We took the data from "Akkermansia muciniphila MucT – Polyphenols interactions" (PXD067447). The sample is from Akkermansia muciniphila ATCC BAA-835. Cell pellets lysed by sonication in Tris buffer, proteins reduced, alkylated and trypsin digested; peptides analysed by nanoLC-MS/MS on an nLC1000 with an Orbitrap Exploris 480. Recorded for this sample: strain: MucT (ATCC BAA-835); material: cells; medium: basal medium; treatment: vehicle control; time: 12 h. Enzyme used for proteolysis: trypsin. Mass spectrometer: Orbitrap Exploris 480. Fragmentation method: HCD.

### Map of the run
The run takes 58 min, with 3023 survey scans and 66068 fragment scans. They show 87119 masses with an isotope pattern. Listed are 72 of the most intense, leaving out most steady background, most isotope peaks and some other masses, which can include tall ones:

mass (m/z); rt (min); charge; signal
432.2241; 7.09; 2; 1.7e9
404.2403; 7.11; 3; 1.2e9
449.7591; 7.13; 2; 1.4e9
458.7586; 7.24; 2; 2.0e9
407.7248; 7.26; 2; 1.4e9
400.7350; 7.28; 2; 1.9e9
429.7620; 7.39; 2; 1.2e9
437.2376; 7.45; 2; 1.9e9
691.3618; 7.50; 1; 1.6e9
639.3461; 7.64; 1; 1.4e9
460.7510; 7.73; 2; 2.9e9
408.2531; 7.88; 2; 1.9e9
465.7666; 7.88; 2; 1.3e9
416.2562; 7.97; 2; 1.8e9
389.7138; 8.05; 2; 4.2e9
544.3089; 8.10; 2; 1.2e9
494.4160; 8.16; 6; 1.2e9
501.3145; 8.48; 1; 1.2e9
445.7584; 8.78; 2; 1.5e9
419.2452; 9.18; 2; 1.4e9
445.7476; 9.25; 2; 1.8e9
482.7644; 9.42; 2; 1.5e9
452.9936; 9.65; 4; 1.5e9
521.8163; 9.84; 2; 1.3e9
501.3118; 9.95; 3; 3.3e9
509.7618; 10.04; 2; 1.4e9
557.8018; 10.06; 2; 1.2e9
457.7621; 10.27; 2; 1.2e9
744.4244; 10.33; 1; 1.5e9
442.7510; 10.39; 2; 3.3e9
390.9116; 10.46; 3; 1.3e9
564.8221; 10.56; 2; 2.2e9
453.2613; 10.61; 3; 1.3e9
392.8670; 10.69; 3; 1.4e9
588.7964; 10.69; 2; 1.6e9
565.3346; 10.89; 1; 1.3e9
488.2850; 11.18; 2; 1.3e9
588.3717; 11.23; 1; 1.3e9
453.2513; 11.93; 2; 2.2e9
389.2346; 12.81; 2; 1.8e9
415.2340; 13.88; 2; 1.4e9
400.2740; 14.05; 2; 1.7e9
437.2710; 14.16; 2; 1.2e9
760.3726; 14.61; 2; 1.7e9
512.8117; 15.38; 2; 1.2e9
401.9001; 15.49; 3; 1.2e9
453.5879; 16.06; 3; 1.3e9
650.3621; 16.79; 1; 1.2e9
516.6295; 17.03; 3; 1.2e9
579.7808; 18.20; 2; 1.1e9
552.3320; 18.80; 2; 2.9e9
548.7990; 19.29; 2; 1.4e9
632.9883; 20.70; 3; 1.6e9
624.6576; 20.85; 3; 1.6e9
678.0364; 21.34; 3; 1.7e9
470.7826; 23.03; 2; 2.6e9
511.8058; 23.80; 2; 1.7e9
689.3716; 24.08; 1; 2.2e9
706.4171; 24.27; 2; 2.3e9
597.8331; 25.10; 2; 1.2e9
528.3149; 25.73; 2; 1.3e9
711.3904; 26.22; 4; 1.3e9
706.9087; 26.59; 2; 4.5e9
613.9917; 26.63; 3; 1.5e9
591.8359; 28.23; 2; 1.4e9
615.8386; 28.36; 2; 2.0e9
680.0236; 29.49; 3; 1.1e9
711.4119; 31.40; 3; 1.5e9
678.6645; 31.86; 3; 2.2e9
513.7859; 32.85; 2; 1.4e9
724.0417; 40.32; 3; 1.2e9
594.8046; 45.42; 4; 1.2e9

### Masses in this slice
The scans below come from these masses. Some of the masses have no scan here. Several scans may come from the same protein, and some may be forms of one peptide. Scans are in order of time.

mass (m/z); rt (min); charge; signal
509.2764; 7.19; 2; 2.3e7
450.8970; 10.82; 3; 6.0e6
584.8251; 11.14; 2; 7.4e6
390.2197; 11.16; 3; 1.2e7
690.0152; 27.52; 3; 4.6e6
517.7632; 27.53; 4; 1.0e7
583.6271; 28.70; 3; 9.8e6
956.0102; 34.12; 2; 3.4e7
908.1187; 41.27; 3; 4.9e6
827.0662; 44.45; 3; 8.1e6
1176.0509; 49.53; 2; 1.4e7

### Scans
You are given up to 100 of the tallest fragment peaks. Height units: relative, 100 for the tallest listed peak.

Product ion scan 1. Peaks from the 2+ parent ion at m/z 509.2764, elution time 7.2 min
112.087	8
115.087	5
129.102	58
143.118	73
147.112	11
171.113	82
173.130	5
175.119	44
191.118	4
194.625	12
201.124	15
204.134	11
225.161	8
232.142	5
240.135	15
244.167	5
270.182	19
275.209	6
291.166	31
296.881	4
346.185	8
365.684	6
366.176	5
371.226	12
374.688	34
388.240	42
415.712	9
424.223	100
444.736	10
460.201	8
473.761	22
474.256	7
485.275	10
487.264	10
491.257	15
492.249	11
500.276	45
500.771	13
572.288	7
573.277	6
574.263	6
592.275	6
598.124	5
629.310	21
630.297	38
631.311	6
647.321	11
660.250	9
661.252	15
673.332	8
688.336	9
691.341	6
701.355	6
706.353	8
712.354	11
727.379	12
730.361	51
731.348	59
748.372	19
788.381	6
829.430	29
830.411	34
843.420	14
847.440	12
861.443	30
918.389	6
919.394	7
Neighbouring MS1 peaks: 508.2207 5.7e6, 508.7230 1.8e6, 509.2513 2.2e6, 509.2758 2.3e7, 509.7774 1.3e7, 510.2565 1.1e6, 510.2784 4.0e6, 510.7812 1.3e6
Suggested sequence: AVVTGSDGRR
How sure: 99%
Marked peaks: y1 (175.119), y3 (388.240), y6 (647.321), y7 (748.372), y7^2 (374.688), y8 (847.440), y8^2 (424.223), y9^2 (473.761), b2 (171.113), b3 (270.182), b4 (371.226), b9 (843.420), y5-H2O (572.288), y5-NH3 (573.277), y6-H2O (629.310), y7-H2O (730.361), y7-NH3 (731.348), y7-H2O^2 (365.684), y7-NH3^2 (366.176), y8-H2O (829.430), y8-NH3 (830.411), y8-NH3^2 (415.712), a2 (143.118), parent-H2O^2 (500.276), parent-NH3^2 (500.771), VT-CO internal (173.130), VT internal (201.124), R-NH3 immonium (112.087)

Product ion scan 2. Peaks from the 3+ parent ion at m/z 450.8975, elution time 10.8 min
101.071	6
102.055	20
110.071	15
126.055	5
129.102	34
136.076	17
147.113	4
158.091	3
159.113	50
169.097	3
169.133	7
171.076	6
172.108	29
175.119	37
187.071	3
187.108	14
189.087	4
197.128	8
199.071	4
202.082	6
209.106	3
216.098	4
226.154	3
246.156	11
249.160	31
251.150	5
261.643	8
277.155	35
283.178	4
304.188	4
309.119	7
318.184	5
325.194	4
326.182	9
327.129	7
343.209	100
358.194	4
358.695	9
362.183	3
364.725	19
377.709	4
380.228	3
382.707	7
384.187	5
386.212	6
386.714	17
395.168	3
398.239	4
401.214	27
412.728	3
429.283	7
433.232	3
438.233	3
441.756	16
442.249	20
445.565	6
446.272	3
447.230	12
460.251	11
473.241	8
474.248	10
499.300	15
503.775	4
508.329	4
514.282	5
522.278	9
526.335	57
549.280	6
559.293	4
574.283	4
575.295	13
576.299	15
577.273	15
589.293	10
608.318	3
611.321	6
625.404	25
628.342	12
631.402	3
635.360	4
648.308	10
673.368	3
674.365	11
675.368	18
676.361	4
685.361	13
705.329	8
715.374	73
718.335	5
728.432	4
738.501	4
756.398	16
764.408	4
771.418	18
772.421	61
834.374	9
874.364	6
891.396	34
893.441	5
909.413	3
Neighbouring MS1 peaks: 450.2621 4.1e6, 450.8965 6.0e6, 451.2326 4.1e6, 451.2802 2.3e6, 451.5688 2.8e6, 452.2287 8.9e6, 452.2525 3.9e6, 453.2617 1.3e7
Suggested sequence: ESQLHAGEGVPAR
How sure: 99%
Marked peaks: y1 (175.119), y2 (246.156), y3 (343.209), y3^2 (172.108), y5 (499.300), y6 (628.342), y7 (685.361), y8 (756.398), y9^2 (447.230), y10^2 (503.775), y12^2 (611.321), b9 (909.413), y1-NH3 (158.091), y3-NH3 (326.182), y11-NH3^2 (559.293), b2-H2O (199.071), b3-H2O (327.129), b5-H2O (577.273), b6-H2O (648.308), b7-H2O (705.329), b8-H2O (834.374), b9-H2O (891.396), a1 (102.055), a2 (189.087), HAGE internal (395.168), Q immonium (101.071), H immonium (110.071)

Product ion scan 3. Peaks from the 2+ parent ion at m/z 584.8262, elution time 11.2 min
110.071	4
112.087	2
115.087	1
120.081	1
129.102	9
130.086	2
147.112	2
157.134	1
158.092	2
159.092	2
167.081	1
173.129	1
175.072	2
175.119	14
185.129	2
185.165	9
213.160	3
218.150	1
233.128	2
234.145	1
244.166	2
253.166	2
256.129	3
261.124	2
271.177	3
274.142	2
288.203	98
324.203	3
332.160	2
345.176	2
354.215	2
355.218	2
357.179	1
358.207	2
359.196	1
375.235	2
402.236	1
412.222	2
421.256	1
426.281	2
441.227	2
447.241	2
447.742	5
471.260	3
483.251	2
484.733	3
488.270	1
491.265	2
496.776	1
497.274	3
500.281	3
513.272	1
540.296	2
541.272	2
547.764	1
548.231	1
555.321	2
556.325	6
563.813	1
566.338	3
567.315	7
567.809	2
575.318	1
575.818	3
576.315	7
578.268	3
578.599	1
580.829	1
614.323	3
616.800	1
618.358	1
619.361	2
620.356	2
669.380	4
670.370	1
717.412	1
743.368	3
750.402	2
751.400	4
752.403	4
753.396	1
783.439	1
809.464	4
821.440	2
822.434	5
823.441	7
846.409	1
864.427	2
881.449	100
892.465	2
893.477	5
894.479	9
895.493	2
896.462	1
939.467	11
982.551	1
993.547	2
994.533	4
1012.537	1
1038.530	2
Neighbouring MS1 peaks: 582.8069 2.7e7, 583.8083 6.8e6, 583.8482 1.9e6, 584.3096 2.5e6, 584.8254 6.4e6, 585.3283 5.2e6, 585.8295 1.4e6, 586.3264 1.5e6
Suggested sequence: LVGRENPDLR
How sure: 99%
Marked peaks: y1 (175.119), y2 (288.203), y4 (500.281), y5 (614.323), y6 (743.368), b2 (213.160), b4 (426.281), b5 (555.321), b8 (881.449), b8^2 (441.227), b9 (994.533), y1-NH3 (158.092), y2-NH3 (271.177), y4-NH3 (483.251), y8-NH3 (939.467), y9-NH3 (1038.530), b8-NH3 (864.427), a2 (185.165), parent-H2O^2 (575.818), parent-NH3^2 (576.315), R-NH3 immonium (112.087)

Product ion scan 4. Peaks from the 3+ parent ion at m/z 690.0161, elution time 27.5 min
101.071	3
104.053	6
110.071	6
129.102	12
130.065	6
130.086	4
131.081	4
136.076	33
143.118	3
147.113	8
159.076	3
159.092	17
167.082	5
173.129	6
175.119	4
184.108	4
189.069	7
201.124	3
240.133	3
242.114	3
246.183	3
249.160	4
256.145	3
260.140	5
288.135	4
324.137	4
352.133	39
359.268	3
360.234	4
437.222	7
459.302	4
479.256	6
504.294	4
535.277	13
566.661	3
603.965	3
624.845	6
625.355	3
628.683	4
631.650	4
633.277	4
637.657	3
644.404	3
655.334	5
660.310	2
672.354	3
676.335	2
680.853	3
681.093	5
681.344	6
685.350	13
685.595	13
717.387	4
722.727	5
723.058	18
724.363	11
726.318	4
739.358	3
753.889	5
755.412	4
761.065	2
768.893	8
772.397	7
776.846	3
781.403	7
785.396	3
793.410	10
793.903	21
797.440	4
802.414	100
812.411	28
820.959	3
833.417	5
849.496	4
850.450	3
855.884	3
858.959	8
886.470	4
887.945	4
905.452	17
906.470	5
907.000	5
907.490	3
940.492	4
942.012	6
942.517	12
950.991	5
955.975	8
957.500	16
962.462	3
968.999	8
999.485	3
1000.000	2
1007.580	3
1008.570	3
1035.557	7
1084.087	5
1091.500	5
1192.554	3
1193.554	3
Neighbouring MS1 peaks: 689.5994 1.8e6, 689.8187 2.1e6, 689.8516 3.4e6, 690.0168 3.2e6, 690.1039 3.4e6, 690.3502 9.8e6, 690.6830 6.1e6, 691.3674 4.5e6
Suggested sequence: MGYIPEEGEELRIGRYR
How sure: 90%
Marked peaks: y1 (175.119), y10^2 (624.845), y12^2 (753.889), y13^2 (802.414), y14^2 (858.959), y15^2 (940.492), y16^2 (968.999), b2 (189.069), b3 (352.133), y11-NH3^2 (680.853), y13-H2O^2 (793.410), y13-NH3^2 (793.903), y14-NH3^2 (850.450), a3 (324.137), M immonium (104.053), Y immonium (136.076)

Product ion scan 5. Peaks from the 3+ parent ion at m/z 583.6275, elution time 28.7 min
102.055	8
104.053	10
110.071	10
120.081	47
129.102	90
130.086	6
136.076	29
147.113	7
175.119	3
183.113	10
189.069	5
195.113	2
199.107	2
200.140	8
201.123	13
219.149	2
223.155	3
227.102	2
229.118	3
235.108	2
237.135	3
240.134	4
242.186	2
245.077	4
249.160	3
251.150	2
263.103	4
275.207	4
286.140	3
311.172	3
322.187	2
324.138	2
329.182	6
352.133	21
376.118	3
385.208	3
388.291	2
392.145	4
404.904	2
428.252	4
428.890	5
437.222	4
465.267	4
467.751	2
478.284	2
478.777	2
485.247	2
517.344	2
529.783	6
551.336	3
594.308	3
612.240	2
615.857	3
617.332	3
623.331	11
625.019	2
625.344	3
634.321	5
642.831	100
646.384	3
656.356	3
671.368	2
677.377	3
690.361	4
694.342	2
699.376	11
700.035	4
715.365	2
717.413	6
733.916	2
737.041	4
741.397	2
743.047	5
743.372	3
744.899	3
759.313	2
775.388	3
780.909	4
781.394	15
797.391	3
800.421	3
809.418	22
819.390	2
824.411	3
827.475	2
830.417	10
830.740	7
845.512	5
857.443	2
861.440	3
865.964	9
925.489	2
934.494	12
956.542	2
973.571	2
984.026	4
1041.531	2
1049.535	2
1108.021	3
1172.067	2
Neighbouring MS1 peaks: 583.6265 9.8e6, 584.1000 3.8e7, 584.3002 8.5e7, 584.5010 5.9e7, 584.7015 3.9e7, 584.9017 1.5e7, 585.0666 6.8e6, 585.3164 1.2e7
Against scan 4, this peptide measures about 319.17 Da lighter. Recurring here: scan 4's b2, b3 and y1. Moved by the same mass, divided by the ion's charge: that scan's y10^2 to 465.267 (y8^2 here), y12^2 to 594.308 (y10^2 here), y13^2 to 642.831 (y11^2 here), y14^2 to 699.376 (y12^2 here), y15^2 to 780.909 (y13^2 here).
Suggested sequence: MGYIPEEGEELRIGR
How sure: 99%
Marked peaks: y1 (175.119), y8^2 (465.267), y9^2 (529.783), y10^2 (594.308), y11^2 (642.831), y12^2 (699.376), y13^2 (780.909), y14^2 (809.418), b2 (189.069), b3 (352.133), y9-NH3 (1041.531), y11-NH3^2 (634.321), y12-H2O^2 (690.361), y14-H2O^2 (800.421), a3 (324.138), E immonium (102.055), M immonium (104.053), Y immonium (136.076)

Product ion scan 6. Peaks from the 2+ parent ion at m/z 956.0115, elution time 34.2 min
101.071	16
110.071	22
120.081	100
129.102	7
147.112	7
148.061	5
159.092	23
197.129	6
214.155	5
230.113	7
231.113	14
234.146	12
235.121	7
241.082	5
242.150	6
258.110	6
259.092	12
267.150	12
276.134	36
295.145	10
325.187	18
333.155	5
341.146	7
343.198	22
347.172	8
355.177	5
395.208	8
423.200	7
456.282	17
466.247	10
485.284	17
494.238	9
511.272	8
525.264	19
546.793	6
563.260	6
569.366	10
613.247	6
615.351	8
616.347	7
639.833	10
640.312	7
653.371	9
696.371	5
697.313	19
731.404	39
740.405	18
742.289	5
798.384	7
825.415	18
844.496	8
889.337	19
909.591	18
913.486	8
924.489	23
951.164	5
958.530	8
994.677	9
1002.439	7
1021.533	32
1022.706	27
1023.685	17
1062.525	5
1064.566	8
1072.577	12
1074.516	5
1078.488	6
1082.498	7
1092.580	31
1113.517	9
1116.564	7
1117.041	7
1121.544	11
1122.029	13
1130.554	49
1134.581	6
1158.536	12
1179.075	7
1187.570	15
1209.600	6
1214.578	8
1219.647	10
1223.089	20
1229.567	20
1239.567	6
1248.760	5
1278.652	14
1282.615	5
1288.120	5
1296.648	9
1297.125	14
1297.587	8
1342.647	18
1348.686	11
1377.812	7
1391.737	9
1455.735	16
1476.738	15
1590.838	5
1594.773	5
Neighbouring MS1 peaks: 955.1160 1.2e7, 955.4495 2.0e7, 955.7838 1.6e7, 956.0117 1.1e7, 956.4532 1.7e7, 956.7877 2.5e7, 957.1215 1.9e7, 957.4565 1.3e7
Suggested sequence: ITQILLARLPEEQEEE
How sure: 99%
Marked peaks: y1 (148.061), y7 (889.337), y8 (1002.439), y9 (1158.536), y10 (1229.567), y11 (1342.647), y12 (1455.735), b3 (343.198), b4 (456.282), b5 (569.366), b8 (909.591), b11 (1248.760), b12 (1377.812), y2-H2O (259.092), b2-H2O (197.129), b3-H2O (325.187), Q immonium (101.071)

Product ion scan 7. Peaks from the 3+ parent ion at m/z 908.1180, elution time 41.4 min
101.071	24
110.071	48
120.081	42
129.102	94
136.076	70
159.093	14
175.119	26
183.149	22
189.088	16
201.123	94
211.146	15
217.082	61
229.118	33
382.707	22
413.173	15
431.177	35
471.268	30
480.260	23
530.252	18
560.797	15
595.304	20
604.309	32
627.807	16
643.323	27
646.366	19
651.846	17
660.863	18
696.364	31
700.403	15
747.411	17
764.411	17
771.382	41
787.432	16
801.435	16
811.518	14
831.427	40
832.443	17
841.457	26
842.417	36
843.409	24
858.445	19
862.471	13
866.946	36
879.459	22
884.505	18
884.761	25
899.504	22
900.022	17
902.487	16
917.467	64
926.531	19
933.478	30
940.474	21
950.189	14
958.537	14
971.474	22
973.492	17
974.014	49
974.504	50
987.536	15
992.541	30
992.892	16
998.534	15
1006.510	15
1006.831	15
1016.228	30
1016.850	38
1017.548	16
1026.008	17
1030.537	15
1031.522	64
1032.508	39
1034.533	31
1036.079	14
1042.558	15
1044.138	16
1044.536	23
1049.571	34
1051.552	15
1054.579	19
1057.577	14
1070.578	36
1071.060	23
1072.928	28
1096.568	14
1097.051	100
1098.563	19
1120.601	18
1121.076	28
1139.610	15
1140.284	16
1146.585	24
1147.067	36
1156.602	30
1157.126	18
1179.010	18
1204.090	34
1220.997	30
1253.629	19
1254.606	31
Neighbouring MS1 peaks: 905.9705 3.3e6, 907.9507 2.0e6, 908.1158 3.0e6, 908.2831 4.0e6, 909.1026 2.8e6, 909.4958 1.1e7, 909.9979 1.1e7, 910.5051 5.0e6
Suggested sequence: SEVDVMDLTAPFEENWELARKSR
How sure: 90%
Marked peaks: y1 (175.119), y13^2 (831.427), y14^2 (866.946), y15^2 (917.467), y16^2 (974.014), y17^2 (1031.522), y18^2 (1097.051), y19^2 (1146.585), y20^2 (1204.090), y21^2 (1253.629), b2 (217.082), b4 (431.177), b5 (530.252), y14-NH3^2 (858.445), b4-H2O (413.173), a2 (189.088), F immonium (120.081), W immonium (159.093)

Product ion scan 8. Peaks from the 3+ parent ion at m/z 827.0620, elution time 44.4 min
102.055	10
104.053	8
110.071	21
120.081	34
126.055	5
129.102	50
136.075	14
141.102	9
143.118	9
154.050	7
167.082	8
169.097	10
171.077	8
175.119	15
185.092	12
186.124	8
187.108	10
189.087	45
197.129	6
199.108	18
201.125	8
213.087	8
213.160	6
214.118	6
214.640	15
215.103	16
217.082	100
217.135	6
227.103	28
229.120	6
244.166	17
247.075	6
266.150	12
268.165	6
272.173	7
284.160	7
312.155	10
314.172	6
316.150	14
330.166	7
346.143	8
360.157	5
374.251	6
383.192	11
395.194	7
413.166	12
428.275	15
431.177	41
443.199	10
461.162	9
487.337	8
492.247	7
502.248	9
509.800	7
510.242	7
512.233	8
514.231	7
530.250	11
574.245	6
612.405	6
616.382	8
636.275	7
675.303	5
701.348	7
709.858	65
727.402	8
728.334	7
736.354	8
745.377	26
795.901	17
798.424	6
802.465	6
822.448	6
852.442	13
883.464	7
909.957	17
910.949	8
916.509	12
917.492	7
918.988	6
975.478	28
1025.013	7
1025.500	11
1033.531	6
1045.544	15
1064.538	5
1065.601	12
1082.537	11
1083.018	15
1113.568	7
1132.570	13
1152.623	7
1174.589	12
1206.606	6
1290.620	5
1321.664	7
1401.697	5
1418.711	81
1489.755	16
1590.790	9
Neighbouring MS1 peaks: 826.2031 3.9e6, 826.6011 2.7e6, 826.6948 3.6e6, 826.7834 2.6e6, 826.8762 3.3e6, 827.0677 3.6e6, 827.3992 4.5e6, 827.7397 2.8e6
Against scan 7, the neutral mass is about 243.17 Da lighter. The peaks in common include scan 7's b2, b4 and b5. Moved by the same mass, divided by the ion's charge: scan 7's y13^2 to 709.858 (y11^2 here), y14^2 to 745.377 (y12^2 here), y15^2 to 795.901 (y13^2 here), y16^2 to 852.442 (y14^2 here), y17^2 to 909.957 (y15^2 here).
Suggested sequence: SEVDVMDLTAPFEENWELARK
How sure: 90%
Marked peaks: y3 (374.251), y4 (487.337), y5 (616.382), y6 (802.465), y7 (916.509), y8 (1045.544), y9 (1174.589), y10 (1321.664), y11 (1418.711), y11^2 (709.858), y12 (1489.755), y12^2 (745.377), y13 (1590.790), y13^2 (795.901), y14^2 (852.442), y15^2 (909.957), y16^2 (975.478), y17^2 (1025.013), y18^2 (1082.537), b2 (217.082), b3 (316.150), b4 (431.177), b5 (530.250), y1-H2O (129.102), y11-NH3 (1401.697), y11-NH3^2 (701.348), b4-H2O (413.166), b5-H2O (512.233), a2 (189.087), AP-CO internal (141.102), AP internal (169.097), VD-CO internal (187.108), EV-CO internal (201.125), VD internal (215.103), EV internal (229.120), MD internal (247.075), DLT-H2O internal (312.155), VDV internal (314.172), DLT internal (330.166), DVM internal (346.143), MDL internal (360.157), E immonium (102.055), M immonium (104.053), F immonium (120.081)

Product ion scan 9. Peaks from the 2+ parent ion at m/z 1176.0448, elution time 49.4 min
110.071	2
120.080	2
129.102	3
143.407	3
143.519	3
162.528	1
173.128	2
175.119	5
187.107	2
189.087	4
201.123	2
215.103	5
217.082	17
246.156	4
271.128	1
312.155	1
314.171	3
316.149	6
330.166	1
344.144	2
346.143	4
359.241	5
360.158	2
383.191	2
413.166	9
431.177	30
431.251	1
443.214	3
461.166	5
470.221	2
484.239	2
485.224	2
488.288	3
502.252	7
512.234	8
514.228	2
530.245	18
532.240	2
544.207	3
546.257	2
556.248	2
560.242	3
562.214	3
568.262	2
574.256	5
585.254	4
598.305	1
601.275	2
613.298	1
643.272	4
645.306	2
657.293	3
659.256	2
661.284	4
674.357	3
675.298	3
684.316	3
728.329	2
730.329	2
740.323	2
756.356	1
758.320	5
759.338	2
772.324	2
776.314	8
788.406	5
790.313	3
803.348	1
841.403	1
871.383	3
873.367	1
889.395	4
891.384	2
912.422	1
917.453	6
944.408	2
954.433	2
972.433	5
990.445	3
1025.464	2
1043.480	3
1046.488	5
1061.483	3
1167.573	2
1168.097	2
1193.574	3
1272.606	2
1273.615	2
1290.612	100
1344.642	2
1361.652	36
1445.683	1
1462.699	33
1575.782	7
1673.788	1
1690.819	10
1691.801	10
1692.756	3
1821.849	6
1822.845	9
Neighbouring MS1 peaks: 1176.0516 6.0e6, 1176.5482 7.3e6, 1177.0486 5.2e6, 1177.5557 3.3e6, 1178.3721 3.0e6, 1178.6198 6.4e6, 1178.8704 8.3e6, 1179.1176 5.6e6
Against scan 8, this peptide measures about 128.09 Da lighter. The peaks in common include scan 8's b2, b3, b4 and b5. Shifted by that mass: that scan's y3 to 246.156 (y2 here), y4 to 359.241 (y3 here), y5 to 488.288 (y4 here), y7 to 788.406 (y6 here), y8 to 917.453 (y7 here).
Suggested sequence: SEVDVMDLTAPFEENWELAR
How sure: 99%
Marked peaks: y1 (175.119), y2 (246.156), y3 (359.241), y4 (488.288), y5 (674.357), y6 (788.406), y7 (917.453), y8 (1046.488), y10 (1290.612), y11 (1361.652), y12 (1462.699), y13 (1575.782), y14 (1690.819), y15 (1821.849), b2 (217.082), b3 (316.149), b4 (431.177), b5 (530.245), b6 (661.284), b7 (776.314), b8 (889.395), b9 (990.445), b10 (1061.483), y10-H2O (1272.606), y12-NH3 (1445.683), y14-NH3 (1673.788), b4-H2O (413.166), b5-H2O (512.234), b6-H2O (643.272), b8-H2O (871.383), b9-H2O (972.433), b10-H2O (1043.480), a2 (189.087), a5 (502.252), VD-CO internal (187.107), VD internal (215.103), DLT-H2O internal (312.155), VDV internal (314.171), DLT internal (330.166), EVD internal (344.144), DVM internal (346.143), MDL internal (360.158), EVDV internal (443.214), F immonium (120.080), y10-H2O iso1 (1273.615), y15 iso1 (1822.845)

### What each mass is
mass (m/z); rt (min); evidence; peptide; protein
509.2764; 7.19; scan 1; AVVTGSDGRR; HlyC/CorC family transporter (B2UP23)
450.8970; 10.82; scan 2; ESQLHAGEGVPAR; HlyC/CorC family transporter (B2UP23)
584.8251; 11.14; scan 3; LVGRENPDLR; HlyC/CorC family transporter (B2UP23)
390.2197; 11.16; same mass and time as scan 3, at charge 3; LVGRENPDLR; HlyC/CorC family transporter (B2UP23)
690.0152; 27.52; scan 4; MGYIPEEGEELRIGRYR; HlyC/CorC family transporter (B2UP23)
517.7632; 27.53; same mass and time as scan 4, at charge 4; MGYIPEEGEELRIGRYR; HlyC/CorC family transporter (B2UP23)
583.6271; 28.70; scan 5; MGYIPEEGEELRIGR; HlyC/CorC family transporter (B2UP23)
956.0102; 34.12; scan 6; ITQILLARLPEEQEEE; HlyC/CorC family transporter (B2UP23)
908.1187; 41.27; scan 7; SEVDVMDLTAPFEENWELARKSR; HlyC/CorC family transporter (B2UP23)
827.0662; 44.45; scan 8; SEVDVMDLTAPFEENWELARK; HlyC/CorC family transporter (B2UP23)
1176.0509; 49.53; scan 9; SEVDVMDLTAPFEENWELAR; HlyC/CorC family transporter (B2UP23)

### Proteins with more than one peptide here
- Scans 1, 2, 3, 4, 5, 6, 7, 8 and 9: 9 peptides of HlyC/CorC family transporter (Amuc_0555, B2UP23). These scans cover residues 30-42, 230-252, 279-288 and 401-443 of its 443 residues.